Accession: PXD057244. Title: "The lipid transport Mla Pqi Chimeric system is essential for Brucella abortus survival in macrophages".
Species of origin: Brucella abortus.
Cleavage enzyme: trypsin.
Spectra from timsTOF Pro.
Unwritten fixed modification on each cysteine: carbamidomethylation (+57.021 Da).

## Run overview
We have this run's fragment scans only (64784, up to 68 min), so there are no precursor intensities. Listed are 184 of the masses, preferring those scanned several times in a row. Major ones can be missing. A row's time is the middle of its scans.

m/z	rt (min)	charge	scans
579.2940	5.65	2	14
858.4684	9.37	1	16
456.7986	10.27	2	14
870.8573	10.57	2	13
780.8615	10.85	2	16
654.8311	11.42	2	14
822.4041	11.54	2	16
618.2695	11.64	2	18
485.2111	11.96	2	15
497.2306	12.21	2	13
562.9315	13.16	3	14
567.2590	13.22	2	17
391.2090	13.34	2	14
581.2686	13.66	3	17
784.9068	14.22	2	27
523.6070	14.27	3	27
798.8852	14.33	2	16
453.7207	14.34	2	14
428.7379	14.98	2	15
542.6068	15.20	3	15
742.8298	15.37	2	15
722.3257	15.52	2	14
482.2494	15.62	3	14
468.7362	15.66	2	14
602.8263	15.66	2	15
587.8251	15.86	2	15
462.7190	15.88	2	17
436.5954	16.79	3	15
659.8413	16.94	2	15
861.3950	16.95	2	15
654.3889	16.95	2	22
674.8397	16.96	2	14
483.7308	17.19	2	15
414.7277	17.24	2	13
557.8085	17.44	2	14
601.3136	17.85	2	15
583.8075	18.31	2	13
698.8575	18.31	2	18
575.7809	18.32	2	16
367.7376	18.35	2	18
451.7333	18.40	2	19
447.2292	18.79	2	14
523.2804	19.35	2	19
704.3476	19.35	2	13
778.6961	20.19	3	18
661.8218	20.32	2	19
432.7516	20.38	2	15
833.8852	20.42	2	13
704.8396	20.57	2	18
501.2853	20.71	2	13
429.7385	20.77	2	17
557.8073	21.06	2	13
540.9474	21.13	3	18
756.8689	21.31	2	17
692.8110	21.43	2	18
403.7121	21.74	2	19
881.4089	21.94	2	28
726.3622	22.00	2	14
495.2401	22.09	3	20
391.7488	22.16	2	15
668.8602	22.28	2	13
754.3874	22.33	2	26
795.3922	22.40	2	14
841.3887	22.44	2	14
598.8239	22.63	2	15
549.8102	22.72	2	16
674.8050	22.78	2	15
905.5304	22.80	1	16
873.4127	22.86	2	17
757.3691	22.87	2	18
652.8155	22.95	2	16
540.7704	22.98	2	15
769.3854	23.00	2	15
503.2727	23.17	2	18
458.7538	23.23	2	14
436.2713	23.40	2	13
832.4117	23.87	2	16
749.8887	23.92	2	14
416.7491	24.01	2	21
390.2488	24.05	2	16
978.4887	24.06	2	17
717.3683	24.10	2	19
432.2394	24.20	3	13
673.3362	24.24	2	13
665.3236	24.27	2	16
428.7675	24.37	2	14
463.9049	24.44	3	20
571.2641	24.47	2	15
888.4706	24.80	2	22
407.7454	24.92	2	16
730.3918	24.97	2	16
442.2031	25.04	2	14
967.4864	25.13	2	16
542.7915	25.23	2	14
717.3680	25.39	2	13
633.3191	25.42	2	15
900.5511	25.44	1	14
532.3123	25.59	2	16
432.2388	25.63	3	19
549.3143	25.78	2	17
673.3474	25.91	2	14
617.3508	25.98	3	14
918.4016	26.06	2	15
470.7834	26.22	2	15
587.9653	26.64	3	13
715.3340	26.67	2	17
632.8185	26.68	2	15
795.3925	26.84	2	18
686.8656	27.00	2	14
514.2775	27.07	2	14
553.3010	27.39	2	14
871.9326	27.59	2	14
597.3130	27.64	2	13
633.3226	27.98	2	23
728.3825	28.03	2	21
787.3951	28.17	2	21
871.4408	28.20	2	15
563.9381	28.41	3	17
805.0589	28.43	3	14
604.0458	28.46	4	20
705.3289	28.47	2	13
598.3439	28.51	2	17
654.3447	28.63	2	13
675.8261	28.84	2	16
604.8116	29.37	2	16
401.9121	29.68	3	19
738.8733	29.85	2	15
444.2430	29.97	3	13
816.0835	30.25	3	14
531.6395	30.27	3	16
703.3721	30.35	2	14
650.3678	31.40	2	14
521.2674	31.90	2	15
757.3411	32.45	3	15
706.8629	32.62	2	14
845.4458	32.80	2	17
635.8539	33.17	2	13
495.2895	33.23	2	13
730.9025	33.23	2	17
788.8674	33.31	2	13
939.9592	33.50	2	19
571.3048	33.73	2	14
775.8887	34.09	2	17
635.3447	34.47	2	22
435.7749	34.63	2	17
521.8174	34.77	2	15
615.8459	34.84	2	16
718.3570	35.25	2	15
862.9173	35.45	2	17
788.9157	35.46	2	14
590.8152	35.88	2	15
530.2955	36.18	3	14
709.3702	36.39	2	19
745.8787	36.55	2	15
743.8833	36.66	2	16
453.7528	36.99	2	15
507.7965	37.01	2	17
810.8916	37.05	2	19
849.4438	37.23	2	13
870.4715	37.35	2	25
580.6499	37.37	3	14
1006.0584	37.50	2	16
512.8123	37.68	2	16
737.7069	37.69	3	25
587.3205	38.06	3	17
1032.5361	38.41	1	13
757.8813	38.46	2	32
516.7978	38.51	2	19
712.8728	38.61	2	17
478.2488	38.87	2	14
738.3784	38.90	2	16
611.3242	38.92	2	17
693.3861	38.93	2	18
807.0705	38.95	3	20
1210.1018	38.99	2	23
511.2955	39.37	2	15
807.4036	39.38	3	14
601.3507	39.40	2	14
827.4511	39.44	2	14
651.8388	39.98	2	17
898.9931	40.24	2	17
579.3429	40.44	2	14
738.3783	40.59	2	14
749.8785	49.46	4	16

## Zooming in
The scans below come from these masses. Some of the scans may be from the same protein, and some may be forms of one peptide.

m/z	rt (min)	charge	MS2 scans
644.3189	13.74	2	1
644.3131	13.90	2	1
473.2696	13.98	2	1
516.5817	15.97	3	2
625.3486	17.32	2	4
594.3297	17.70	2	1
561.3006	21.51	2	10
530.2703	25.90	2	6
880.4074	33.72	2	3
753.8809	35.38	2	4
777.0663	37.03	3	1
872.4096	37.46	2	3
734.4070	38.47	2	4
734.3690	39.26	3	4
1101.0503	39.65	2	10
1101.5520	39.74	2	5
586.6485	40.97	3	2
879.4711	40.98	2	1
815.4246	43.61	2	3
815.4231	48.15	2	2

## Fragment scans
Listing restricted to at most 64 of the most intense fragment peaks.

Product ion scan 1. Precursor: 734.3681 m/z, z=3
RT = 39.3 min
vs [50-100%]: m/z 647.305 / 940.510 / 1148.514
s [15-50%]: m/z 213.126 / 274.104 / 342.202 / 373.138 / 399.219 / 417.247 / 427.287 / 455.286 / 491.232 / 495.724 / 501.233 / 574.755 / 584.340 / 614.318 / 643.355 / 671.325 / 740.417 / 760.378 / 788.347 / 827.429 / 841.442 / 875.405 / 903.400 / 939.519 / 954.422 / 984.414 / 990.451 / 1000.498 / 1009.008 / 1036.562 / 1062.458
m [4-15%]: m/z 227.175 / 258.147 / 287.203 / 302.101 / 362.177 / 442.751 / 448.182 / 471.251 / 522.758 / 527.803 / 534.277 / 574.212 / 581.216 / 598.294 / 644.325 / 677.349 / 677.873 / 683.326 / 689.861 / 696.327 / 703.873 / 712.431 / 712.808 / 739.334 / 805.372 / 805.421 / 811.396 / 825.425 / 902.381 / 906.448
Sequences that fit:
1) IINESGLNVISADDLDDAAQK [near certain]
Identified fragments: 227.175 (b2); 258.147 (y2-NH3); 274.104 (internal ESG); 302.101 (internal ADD); 373.138 (internal DDAA); 417.247 (y4); 495.724 (y9^2); 574.755 (y11^2); 614.318 (b6); 647.305 (y6); 760.378 (y7); 841.442 (b8); 875.405 (y8); 940.510 (b9); 990.451 (y9); 1036.562 (b10-NH3); 1148.514 (y11)

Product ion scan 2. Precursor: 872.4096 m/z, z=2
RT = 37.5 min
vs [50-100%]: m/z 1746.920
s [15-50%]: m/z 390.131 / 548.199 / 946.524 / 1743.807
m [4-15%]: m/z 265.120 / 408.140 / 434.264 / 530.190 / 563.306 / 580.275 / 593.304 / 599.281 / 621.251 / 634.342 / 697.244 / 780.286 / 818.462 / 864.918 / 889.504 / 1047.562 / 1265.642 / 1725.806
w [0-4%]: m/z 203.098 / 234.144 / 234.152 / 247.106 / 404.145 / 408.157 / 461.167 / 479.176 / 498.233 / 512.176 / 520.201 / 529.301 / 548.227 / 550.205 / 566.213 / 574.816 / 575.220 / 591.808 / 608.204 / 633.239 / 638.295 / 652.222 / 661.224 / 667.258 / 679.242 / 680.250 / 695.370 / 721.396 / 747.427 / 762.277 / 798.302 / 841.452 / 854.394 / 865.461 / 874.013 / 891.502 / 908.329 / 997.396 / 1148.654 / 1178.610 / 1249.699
Sequences that fit:
1) EYDASMTGAALAESISK [near certain]
Identified fragments: 234.144 (y2); 265.120 (a2); 390.131 (b3-H2O); 408.140 (b3); 434.264 (y4); 461.167 (b4-H2O); 479.176 (b4); 548.199 (b5-H2O); 563.306 (y5); 566.213 (b5); 634.342 (y6); 679.242 (b6-H2O); 697.244 (b6); 747.427 (y7); 780.286 (b7-H2O); 798.302 (b7); 818.462 (y8); 889.504 (y9); 946.524 (y10); 997.396 (b10); 1047.562 (y11); 1178.610 (y12); 1265.642 (y13); 1743.807 (p)

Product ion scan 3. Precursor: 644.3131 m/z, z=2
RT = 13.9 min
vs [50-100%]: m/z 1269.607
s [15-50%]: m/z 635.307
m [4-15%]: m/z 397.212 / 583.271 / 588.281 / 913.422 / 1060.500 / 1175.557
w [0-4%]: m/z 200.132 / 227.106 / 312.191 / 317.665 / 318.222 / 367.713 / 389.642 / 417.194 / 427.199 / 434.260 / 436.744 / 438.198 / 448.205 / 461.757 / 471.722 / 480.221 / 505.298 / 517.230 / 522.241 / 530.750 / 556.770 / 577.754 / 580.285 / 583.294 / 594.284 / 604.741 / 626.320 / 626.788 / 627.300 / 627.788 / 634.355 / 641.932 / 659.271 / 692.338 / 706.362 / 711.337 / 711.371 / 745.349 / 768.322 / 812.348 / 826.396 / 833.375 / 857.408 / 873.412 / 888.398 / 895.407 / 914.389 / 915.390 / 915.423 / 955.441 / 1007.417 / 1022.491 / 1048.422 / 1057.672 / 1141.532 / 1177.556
Sequences that fit:
1) QVFSDKGESYK [near certain]
Identified fragments: 397.212 (y3); 448.205 (y8-H2O^2); 522.241 (y9-NH3^2); 530.750 (y9^2); 580.285 (y10^2); 583.271 (y5); 635.307 (p-H2O^2); 711.371 (y6); 745.349 (b7-NH3); 826.396 (y7); 873.412 (b8-H2O); 895.407 (y8-H2O); 913.422 (y8); 1060.500 (y9); 1141.532 (b10)

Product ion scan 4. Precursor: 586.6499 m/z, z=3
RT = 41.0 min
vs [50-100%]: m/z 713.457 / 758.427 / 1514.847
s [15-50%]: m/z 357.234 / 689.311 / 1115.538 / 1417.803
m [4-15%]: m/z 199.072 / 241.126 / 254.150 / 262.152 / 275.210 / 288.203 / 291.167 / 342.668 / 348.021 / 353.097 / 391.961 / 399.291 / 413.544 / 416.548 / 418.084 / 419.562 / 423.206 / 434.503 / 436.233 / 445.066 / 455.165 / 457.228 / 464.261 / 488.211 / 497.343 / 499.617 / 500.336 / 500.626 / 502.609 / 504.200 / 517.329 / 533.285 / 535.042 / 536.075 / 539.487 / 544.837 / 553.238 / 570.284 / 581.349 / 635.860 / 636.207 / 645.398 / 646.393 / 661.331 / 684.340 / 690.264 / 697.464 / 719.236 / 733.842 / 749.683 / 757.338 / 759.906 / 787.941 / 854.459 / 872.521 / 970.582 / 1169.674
Sequences that fit:
1) NEPFTLDDLPVIEKK [near certain]
Identified fragments: 275.210 (y2); 357.234 (y6^2); 457.228 (internal LDDL); 488.211 (b4); 517.329 (y4); 635.860 (y11^2); 684.340 (b6-H2O); 689.311 (internal PFTLDD); 713.457 (y6); 1169.674 (y10); 1417.803 (y12); 1514.847 (y13)

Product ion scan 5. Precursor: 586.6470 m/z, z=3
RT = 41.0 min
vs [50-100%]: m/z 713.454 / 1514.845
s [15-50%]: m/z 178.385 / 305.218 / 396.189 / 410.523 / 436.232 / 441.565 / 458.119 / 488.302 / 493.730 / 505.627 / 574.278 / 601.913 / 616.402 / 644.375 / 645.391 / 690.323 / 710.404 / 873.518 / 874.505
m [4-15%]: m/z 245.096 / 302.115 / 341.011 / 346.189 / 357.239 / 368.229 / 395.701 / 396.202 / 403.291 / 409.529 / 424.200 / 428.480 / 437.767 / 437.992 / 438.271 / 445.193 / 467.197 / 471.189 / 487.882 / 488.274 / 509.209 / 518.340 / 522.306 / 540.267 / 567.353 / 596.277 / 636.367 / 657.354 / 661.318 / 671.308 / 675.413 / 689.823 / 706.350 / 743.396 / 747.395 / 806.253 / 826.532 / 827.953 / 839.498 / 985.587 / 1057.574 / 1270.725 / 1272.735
Sequences that fit:
1) NEPFTLDDLPVIEKK [very likely]
Identified fragments: 445.193 (internal TLDD); 471.189 (b4-NH3); 616.402 (y5); 713.454 (y6); 826.532 (y7); 1270.725 (y11); 1514.845 (y13)

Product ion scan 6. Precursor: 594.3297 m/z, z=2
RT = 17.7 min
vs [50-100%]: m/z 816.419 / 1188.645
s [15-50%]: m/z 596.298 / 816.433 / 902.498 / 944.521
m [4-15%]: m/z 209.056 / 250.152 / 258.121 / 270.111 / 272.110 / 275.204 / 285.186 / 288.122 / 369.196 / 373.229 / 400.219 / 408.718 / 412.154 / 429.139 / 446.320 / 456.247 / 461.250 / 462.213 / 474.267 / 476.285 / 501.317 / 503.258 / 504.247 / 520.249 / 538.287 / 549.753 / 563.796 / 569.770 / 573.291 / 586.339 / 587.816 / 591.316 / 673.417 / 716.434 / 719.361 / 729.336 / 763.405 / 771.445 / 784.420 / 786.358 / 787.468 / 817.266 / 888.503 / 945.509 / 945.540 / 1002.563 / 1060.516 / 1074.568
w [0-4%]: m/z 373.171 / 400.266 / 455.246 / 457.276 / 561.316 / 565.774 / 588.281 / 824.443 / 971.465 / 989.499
Sequences that fit:
1) LEGTNVELGKK [very likely]
Identified fragments: 275.204 (y2); 596.298 (b6-H2O); 673.417 (y6); 787.468 (y7); 888.503 (y8); 945.540 (y9); 1074.568 (y10)

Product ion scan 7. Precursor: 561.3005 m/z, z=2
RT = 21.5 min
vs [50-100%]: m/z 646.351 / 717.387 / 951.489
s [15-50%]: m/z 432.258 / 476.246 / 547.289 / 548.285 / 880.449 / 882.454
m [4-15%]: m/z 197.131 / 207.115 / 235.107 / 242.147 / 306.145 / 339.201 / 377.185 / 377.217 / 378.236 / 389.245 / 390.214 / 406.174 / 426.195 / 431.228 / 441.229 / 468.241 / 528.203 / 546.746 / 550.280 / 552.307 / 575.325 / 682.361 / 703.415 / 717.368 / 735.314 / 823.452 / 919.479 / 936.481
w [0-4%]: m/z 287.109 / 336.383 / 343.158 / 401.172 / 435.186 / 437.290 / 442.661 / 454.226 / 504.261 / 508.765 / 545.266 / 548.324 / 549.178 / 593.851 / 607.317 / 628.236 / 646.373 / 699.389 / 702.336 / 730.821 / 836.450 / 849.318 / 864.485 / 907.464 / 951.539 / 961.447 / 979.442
Sequences that fit:
1) AVAYAVDGTVR [near certain]
Identified fragments: 207.115 (internal AY-CO); 235.107 (internal AY); 242.147 (b3); 306.145 (internal AYA); 343.158 (internal AVDG); 432.258 (y4); 476.246 (b5); 547.289 (y5); 552.307 (p-H2O^2); 575.325 (b6); 646.351 (y6); 699.389 (y7-H2O); 717.387 (y7); 880.449 (y8); 951.489 (y9)

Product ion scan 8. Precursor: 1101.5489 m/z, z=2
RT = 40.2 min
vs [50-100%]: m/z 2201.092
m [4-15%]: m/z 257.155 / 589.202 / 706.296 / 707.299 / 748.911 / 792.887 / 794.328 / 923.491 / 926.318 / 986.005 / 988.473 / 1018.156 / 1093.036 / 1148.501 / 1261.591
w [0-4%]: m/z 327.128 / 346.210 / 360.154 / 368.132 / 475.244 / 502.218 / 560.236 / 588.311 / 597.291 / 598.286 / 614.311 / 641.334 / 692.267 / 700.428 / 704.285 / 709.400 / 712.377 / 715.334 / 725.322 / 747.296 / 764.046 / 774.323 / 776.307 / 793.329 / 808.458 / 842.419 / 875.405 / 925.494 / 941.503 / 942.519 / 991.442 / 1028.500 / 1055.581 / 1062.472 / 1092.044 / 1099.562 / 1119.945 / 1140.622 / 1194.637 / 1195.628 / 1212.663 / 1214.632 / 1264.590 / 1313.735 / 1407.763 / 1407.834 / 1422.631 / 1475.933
Against scan 1, the neutral mass is about 1.00 Da heavier. Shared peaks include that scan's b6, y8 and y11. Shifted by that mass: that scan's b9 to 941.503.
Sequences that fit:
1) IINESGLN[+0.9840]VISADDLDDAAQK [likely]
2) IIN[+0.9840]ESGLNVISADDLDDAAQK [long shot]
3) IINESGLNVISADDLDDAAQK via the M+1 peak [long shot]
Identified fragments (first sequence): 346.210 (y3); 597.291 (b6-NH3); 614.311 (b6); 709.400 (b7-H2O); 842.419 (b8); 875.405 (y8); 923.491 (b9-H2O); 941.503 (b9); 988.473 (y19^2); 1093.036 (p-NH3^2); 1148.501 (y11); 1194.637 (b12-H2O); 1195.628 (b12-NH3); 1212.663 (b12); 1261.591 (y12)

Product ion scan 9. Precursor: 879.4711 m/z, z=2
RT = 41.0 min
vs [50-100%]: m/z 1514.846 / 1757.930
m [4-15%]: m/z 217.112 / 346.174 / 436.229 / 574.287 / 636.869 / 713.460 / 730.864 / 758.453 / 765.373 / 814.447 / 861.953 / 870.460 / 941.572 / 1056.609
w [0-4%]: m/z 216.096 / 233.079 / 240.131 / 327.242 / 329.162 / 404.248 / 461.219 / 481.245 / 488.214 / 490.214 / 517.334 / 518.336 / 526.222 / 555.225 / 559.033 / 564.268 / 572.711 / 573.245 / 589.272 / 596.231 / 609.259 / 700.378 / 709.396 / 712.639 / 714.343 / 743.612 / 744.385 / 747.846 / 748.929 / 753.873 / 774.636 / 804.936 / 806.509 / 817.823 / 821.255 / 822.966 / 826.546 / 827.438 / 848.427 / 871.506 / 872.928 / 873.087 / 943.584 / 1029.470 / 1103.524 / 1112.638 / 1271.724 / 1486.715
The same neutral mass as scan 4, in a different charge state and at about the same time. The peaks in common include that scan's b4, y4, y6 and y13.
Sequences that fit:
1) NEPFTLDDLPVIEKK [near certain]
Identified fragments: 216.096 (a2); 346.174 (internal PFT); 404.248 (y3); 488.214 (b4); 517.334 (y4); 574.287 (internal PFTLD); 589.272 (b5); 709.396 (y12^2); 713.460 (y6); 748.929 (y13-H2O^2); 826.546 (y7); 870.460 (p-H2O^2); 941.572 (y8); 1056.609 (y9); 1514.846 (y13); 1757.930 (p)

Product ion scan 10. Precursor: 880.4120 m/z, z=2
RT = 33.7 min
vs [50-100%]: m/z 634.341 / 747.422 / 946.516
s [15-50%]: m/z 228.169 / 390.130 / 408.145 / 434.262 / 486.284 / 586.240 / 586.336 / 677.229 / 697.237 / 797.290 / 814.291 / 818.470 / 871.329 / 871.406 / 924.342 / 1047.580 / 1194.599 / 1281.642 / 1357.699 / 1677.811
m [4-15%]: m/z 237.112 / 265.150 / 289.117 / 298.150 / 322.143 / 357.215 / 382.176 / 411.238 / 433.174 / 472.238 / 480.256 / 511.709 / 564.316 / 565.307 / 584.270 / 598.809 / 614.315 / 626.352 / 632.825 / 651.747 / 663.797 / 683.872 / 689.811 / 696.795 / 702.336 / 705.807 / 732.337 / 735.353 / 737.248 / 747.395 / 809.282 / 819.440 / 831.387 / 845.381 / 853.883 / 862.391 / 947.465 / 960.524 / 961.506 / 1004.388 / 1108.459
Against scan 2, this peptide measures about 16.00 Da heavier. Shared peaks include scan 2's b3, y4, y6, y7, y8, y10 and y11. Moved by the same mass: scan 2's b7 to 814.291, y12 to 1194.599, y13 to 1281.642.
Sequences that fit:
1) EYDASM[+15.9949]TGAALAESISK [near certain]
Identified fragments: 390.130 (b3-H2O); 408.145 (b3); 434.262 (y4); 634.341 (y6); 747.422 (y7); 814.291 (b7); 818.470 (y8); 871.329 (b8); 871.406 (p-H2O^2); 924.342 (b9-H2O); 946.516 (y10); 1047.580 (y11); 1108.459 (b11-H2O); 1194.599 (y12); 1281.642 (y13)

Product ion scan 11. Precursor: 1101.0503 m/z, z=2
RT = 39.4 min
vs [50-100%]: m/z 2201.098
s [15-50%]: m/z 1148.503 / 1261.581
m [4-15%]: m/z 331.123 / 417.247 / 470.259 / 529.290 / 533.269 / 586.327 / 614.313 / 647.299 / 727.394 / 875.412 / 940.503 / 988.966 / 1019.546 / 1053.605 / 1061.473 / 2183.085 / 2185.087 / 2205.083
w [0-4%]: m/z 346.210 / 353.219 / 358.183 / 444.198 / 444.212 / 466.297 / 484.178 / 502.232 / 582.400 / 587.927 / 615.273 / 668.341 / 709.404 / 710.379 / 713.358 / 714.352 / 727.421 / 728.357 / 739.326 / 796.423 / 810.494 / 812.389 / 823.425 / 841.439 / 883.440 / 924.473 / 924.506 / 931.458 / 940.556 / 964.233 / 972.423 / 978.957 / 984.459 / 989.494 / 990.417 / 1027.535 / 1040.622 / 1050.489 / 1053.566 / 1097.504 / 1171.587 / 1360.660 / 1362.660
Same neutral mass as scan 1, in a different charge state and at about the same time. Shared peaks include that scan's b6, b8, b9, y4, y6, y8 and y11.
Sequences that fit:
1) IINESGLNVISADDLDDAAQK [near certain]
Identified fragments: 331.123 (internal NES); 346.210 (y3); 417.247 (y4); 444.212 (internal INES); 470.259 (b4); 614.313 (b6); 647.299 (y6); 710.379 (b7-NH3); 727.394 (b7); 823.425 (b8-H2O); 841.439 (b8); 875.412 (y8); 940.503 (b9); 972.423 (y9-H2O); 978.957 (y19-H2O^2); 1053.605 (b10); 1061.473 (y10); 1148.503 (y11); 1261.581 (y12); 1360.660 (y13); 2201.098 (p)

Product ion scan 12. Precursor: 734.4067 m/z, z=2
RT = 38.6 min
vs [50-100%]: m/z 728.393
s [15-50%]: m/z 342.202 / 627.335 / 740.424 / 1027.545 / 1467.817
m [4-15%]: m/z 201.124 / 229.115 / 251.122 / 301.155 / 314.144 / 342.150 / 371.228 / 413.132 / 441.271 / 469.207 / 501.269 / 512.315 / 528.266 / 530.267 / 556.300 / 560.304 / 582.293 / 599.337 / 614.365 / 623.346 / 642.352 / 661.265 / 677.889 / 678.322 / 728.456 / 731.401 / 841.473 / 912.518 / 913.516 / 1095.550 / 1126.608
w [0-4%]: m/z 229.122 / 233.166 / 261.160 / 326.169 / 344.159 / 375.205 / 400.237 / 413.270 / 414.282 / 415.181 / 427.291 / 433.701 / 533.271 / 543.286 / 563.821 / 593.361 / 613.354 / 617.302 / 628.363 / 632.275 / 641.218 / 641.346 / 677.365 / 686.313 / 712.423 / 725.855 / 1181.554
Sequences that fit:
1) VELVDAIPAGQDLK [near certain]
Identified fragments: 201.124 (a2); 229.122 (b2); 342.202 (b3); 441.271 (b4); 469.207 (internal PAGQD); 543.286 (y5-NH3); 556.300 (b5); 560.304 (y5); 582.293 (internal PAGQDL); 599.337 (a6); 627.335 (b6); 712.423 (a7); 728.393 (y7); 740.424 (b7); 841.473 (y8); 912.518 (y9); 913.516 (y9 iso1); 1027.545 (y10); 1126.608 (y11)

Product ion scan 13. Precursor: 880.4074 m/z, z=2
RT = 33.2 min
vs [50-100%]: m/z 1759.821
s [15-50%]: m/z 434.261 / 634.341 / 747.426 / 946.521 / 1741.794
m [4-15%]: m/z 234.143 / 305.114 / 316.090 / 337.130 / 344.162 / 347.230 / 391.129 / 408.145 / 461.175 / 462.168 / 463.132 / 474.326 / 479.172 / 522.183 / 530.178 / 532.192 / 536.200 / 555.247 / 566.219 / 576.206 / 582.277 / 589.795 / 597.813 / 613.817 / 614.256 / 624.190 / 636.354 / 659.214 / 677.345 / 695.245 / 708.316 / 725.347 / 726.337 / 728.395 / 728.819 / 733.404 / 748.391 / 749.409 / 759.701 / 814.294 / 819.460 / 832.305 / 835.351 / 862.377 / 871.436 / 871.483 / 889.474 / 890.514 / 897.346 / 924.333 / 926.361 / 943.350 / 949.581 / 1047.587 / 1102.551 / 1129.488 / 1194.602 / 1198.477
The same precursor as scan 10. The peaks in common include scan 10's b3, b7, y4, y6, y7, y10, y11 and y12.
Sequences that fit:
1) EYDASM[+15.9949]TGAALAESISK [near certain]
Identified fragments: 234.143 (y2); 347.230 (y3); 408.145 (b3); 434.261 (y4); 461.175 (b4-H2O); 479.172 (b4); 566.219 (b5); 597.813 (y12^2); 634.341 (y6); 695.245 (b6-H2O); 725.347 (y15-H2O^2); 747.426 (y7); 814.294 (b7); 871.483 (y9-H2O); 924.333 (b9-H2O); 946.521 (y10); 1047.587 (y11); 1194.602 (y12)

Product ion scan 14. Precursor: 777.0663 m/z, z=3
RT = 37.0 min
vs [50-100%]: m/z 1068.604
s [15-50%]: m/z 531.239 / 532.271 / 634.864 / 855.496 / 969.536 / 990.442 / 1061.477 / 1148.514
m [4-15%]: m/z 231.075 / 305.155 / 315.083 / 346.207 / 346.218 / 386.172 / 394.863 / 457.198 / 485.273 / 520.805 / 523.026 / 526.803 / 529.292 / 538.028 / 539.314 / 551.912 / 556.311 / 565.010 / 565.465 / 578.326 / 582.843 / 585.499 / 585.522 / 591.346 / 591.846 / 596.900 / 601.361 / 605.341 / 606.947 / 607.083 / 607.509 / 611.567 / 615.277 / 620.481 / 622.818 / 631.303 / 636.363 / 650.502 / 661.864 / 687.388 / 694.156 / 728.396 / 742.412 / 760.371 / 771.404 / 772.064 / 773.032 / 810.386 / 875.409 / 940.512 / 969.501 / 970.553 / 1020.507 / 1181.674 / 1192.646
Relative to scan 11, this peptide measures about 128.09 Da heavier. Shared peaks include scan 11's y3, y8, y10 and y11. Shifted by that mass: scan 11's b6 to 742.412 (b7 here), b7 to 855.496 (b8 here), b8 to 969.536 (b9 here), b9 to 1068.604 (b10 here), b10 to 1181.674 (b11 here).
Sequences that fit:
1) KIINESGLNVISADDLDDAAQK [near certain]
Identified fragments: 346.207 (y3); 485.273 (b9^2); 531.239 (y10^2); 532.271 (y5); 582.843 (b11-NH3^2); 591.346 (b11^2); 591.846 (b11^2 iso1); 631.303 (y12^2); 634.864 (b12^2); 661.864 (b13-NH3^2); 742.412 (b7); 760.371 (y7); 771.404 (p-NH3^3); 855.496 (b8); 875.409 (y8); 969.536 (b9); 990.442 (y9); 1061.477 (y10); 1068.604 (b10); 1148.514 (y11); 1181.674 (b11)

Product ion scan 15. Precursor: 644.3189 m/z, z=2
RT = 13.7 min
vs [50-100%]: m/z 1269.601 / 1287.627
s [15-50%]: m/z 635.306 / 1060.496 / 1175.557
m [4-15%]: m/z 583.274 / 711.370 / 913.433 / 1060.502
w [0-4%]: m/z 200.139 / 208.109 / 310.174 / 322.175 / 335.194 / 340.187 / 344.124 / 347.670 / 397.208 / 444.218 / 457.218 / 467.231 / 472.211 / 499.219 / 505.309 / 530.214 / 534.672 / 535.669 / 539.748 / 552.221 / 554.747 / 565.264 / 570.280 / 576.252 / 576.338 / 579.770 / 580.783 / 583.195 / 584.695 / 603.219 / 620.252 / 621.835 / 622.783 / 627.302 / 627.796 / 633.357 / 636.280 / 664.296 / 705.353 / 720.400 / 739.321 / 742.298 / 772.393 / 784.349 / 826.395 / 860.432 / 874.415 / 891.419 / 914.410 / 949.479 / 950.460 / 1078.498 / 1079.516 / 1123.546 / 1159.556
Same precursor as scan 3 and at about the same time. Recurring here: scan 3's y3, y5, y6, y7, y8 and y9.
Sequences that fit:
1) QVFSDKGESYK [near certain]
Identified fragments: 200.139 (a2); 310.174 (y2); 347.670 (y6-NH3^2); 397.208 (y3); 444.218 (b4-H2O); 457.218 (y8^2); 565.264 (y5-H2O); 583.274 (y5); 635.306 (p-H2O^2); 705.353 (b6); 711.370 (y6); 826.395 (y7); 891.419 (b8); 913.433 (y8); 1060.496 (y9); 1159.556 (y10); 1287.627 (p)
Probably co-isolated: LPENDSGAAVSTK/2 at m/z 644.82, with 335.194 (y3); 340.187 (b3); 576.338 (y6); 633.357 (y7); 784.349 (b8); 1078.498 (y11); 1175.557 (y12)

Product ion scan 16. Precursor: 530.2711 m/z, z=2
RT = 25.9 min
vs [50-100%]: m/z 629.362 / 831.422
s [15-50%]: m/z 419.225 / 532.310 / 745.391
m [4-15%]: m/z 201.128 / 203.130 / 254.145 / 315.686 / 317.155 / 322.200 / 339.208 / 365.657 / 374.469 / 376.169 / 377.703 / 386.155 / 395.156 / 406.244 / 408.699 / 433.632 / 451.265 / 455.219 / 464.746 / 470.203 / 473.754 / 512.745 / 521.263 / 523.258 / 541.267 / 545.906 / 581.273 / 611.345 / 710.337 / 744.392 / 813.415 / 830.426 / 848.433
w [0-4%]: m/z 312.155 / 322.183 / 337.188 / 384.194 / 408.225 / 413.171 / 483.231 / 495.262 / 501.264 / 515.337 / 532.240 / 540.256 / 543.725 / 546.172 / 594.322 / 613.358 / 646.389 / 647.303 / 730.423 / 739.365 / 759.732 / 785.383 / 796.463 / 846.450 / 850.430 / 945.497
Sequences that fit:
1) DLSDPLGASGK [near certain]
Identified fragments: 413.171 (b4-H2O); 419.225 (y5); 521.263 (p-H2O^2); 532.310 (y6); 629.362 (y7); 744.392 (y8); 813.415 (y9-H2O); 831.422 (y9)

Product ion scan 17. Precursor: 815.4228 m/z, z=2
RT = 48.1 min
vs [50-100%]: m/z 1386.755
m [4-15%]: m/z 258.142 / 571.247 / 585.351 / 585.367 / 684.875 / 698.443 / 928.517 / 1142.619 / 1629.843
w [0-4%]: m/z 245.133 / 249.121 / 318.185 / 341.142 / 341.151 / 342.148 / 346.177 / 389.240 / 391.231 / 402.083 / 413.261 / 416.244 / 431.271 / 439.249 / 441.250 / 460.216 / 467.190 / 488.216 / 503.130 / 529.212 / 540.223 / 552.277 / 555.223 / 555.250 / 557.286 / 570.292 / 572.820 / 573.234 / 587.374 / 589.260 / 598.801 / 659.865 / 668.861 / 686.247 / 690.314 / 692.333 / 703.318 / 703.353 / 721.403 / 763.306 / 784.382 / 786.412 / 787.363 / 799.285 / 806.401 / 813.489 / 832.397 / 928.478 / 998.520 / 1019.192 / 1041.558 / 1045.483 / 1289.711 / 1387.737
Relative to scan 5, the neutral mass is about 128.09 Da lighter. Shifted by that mass: that scan's y6 to 585.367 (y5 here), y7 to 698.443 (y6 here), y11 to 1142.619 (y10 here), y13 to 1386.755 (y12 here).
Sequences that fit:
1) NEPFTLDDLPVIEK [near certain]
Identified fragments: 258.142 (y2-H2O); 341.142 (b3); 346.177 (internal PFT); 389.240 (y3); 460.216 (a4); 488.216 (b4); 571.247 (b5-H2O); 585.367 (y5); 589.260 (b5); 684.875 (y12-H2O^2); 698.443 (y6); 806.401 (p-H2O^2); 928.517 (y8); 1045.483 (b9); 1142.619 (y10); 1289.711 (y11); 1386.755 (y12); 1629.843 (p)

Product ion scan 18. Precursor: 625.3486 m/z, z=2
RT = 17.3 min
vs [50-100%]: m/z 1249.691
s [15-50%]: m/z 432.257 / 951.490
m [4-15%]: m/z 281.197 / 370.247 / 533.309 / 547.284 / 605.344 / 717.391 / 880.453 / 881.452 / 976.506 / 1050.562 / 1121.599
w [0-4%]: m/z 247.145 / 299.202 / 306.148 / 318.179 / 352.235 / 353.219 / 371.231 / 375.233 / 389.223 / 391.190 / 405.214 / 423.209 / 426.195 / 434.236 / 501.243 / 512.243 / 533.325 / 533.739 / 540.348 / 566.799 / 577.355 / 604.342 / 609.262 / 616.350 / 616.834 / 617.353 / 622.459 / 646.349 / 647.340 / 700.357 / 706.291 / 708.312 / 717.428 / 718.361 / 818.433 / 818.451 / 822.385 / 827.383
Against scan 7, this peptide measures about 128.10 Da heavier. Recurring here: scan 7's y4, y5, y6, y7, y8 and y9. Shifted by that mass: scan 7's b3 to 370.247 (b4 here), b5 to 604.342 (b6 here).
Sequences that fit:
1) KAVAYAVDGTVR [near certain]
Identified fragments: 281.197 (b3-H2O); 352.235 (b4-H2O); 353.219 (b4-NH3); 370.247 (b4); 375.233 (y3); 405.214 (internal AVAY); 432.257 (y4); 533.309 (b5); 547.284 (y5); 604.342 (b6); 616.350 (p-H2O^2); 616.834 (p-NH3^2); 646.349 (y6); 700.357 (y7-NH3); 717.391 (y7); 818.433 (b8); 880.453 (y8); 951.490 (y9); 976.506 (b10); 1050.562 (y10); 1121.599 (y11); 1249.691 (p)

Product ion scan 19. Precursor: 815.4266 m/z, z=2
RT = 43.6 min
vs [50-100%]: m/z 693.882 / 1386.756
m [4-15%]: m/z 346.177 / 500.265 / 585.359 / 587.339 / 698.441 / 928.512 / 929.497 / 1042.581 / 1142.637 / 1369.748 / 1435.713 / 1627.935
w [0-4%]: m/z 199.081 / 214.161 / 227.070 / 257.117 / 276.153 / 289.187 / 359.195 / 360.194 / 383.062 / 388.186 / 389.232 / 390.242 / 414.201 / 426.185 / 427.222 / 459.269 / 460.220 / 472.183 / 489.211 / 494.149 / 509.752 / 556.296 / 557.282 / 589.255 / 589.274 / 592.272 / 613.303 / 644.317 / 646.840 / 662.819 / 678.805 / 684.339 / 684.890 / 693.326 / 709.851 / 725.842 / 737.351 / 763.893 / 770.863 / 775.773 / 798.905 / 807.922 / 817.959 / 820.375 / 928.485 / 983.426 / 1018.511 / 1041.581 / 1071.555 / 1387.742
The same precursor as scan 17, but 5 min earlier. Shared peaks include scan 17's b5, y3, y5, y6, y8, y10 and y12.
Sequences that fit:
1) NEPFTLDDLPVIEK [near certain]
Identified fragments: 227.070 (b2-NH3); 276.153 (y2); 346.177 (internal PFT); 389.232 (y3); 585.359 (y5); 589.255 (b5); 684.339 (b6-H2O); 693.882 (y12^2); 698.441 (y6); 928.512 (y8); 1041.581 (y9); 1142.637 (y10); 1369.748 (y12-NH3); 1386.756 (y12)

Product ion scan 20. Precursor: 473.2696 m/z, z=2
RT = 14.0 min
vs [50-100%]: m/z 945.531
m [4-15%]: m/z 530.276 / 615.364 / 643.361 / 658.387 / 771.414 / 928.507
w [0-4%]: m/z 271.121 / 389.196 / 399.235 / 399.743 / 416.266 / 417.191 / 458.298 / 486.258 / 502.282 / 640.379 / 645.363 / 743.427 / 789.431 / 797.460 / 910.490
Sequences that fit:
1) MREIIQR [near certain]
Identified fragments: 271.121 (b2-NH3); 389.196 (a3); 399.235 (y3-NH3); 416.266 (y3); 417.191 (b3); 502.282 (a4); 530.276 (b4); 615.364 (a5); 640.379 (y5-H2O); 643.361 (b5); 658.387 (y5); 743.427 (a6); 771.414 (b6); 797.460 (y6-NH3); 945.531 (p)

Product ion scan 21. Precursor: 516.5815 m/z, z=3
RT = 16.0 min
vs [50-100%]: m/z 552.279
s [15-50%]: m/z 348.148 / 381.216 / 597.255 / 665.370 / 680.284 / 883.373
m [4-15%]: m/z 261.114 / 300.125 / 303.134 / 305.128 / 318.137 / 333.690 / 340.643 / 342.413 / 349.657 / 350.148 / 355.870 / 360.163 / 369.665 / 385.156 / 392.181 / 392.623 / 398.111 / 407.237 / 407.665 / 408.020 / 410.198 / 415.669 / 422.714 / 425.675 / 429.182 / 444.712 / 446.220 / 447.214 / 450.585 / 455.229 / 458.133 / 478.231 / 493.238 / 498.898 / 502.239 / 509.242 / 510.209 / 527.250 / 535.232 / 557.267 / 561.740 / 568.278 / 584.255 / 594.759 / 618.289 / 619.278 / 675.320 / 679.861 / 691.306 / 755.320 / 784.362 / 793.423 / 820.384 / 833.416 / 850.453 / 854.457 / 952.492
Sequences that fit:
1) GPHM[+15.9949]ASTGQIGNSFK [near certain]
Identified fragments: 340.643 (b7-H2O^2); 349.657 (b7^2); 381.216 (y3); 446.220 (b5-CH4SO); 478.231 (y4-NH3); 510.209 (b5); 527.250 (b11^2); 552.279 (y5); 584.255 (b12^2); 597.255 (b6); 619.278 (b13-NH3^2); 665.370 (y6); 680.284 (b7-H2O); 755.320 (b8); 793.423 (y7); 833.416 (y8-NH3); 850.453 (y8); 883.373 (b9)

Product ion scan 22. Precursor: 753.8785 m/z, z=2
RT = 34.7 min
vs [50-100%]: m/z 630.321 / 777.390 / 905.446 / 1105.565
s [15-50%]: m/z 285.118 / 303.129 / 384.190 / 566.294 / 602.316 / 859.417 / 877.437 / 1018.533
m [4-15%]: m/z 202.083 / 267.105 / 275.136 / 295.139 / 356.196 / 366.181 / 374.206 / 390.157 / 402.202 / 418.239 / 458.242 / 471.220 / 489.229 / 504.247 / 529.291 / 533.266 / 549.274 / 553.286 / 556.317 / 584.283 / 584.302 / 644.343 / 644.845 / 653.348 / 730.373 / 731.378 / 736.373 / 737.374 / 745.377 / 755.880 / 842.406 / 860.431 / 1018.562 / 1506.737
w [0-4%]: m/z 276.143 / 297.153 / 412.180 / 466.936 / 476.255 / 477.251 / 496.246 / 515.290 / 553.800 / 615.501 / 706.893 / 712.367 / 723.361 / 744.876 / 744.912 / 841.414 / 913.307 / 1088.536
Sequences that fit:
1) SNTVSLQFPDGSVR [near certain]
Identified fragments: 202.083 (b2); 275.136 (a3); 285.118 (b3-H2O); 303.129 (b3); 374.206 (a4); 384.190 (b4-H2O); 402.202 (b4); 418.239 (y4); 471.220 (b5-H2O); 489.229 (b5); 533.266 (y5); 553.286 (y10^2); 584.302 (b6-H2O); 602.316 (b6); 630.321 (y6); 644.343 (y12-H2O^2); 644.845 (y12-H2O^2 iso1); 653.348 (y12^2); 712.367 (b7-H2O); 730.373 (b7); 744.876 (p-H2O^2); 745.377 (p-NH3^2); 777.390 (y7); 859.417 (b8-H2O); 860.431 (b8-NH3); 877.437 (b8); 905.446 (y8); 1018.533 (y9); 1088.536 (y10-NH3); 1105.565 (y10)

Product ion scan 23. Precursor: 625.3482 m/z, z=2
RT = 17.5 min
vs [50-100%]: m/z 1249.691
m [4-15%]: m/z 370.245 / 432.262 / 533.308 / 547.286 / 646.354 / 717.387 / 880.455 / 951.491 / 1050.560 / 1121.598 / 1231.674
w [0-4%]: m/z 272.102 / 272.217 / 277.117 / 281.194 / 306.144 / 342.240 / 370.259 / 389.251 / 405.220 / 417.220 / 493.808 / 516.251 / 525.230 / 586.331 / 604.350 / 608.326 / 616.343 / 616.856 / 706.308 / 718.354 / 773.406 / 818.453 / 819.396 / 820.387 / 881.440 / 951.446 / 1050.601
The same precursor as scan 18 and at about the same time. Recurring here: scan 18's y4, y5, y6, y7, y8, y9, y10 and y11.
Sequences that fit:
1) KAVAYAVDGTVR [near certain]
Identified fragments: 281.194 (b3-H2O); 306.144 (internal AYA); 370.245 (b4); 432.262 (y4); 533.308 (b5); 547.286 (y5); 586.331 (b6-H2O); 604.350 (b6); 616.343 (p-H2O^2); 646.354 (y6); 717.387 (y7); 818.453 (b8); 880.455 (y8); 951.491 (y9); 1050.560 (y10); 1121.598 (y11); 1249.691 (p)

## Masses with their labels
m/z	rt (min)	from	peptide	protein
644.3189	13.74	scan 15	QVFSDKGESYK	thrS
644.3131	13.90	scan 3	QVFSDKGESYK	thrS
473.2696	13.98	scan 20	MREIIQR	thrS
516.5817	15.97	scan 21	GPHM[+15.9949]ASTGQIGNSFK	thrS
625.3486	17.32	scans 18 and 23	KAVAYAVDGTVR	thrS
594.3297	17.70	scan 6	LEGTNVELGKK	sucC
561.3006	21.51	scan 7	AVAYAVDGTVR	thrS
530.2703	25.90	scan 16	DLSDPLGASGK	thrS
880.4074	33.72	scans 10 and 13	EYDASM[+15.9949]TGAALAESISK	thrS
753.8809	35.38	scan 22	SNTVSLQFPDGSVR	thrS
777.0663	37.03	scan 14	KIINESGLNVISADDLDDAAQK	sucC
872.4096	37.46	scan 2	EYDASMTGAALAESISK	thrS
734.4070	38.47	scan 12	VELVDAIPAGQDLK	thrS
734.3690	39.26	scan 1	IINESGLNVISADDLDDAAQK	sucC
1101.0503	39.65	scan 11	IINESGLNVISADDLDDAAQK	sucC
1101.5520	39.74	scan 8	IINESGLN[+0.9840]VISADDLDDAAQK (modification uncertain)	sucC
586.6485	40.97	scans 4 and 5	NEPFTLDDLPVIEKK	thrS
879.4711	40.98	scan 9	NEPFTLDDLPVIEKK	thrS
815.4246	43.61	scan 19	NEPFTLDDLPVIEK	thrS
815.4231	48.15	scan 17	NEPFTLDDLPVIEK	thrS

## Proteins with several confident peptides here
- Scans 1, 6, 8, 11 and 14: 3 peptides of Succinate--CoA ligase [ADP-forming] subunit beta (sucC, Q57AX2). These scans cover residues 359-390 of its 398 residues.
- Scans 2, 3, 4, 5, 7, 9, 10, 12, 13, 15, 16, 17, 18, 19, 20, 21, 22 and 23: 11 peptides of Threonine--tRNA ligase (thrS, Q57D65). These scans cover residues 2-32, 37-59, 112-133, 149-173 and 186-200 of its 658 residues.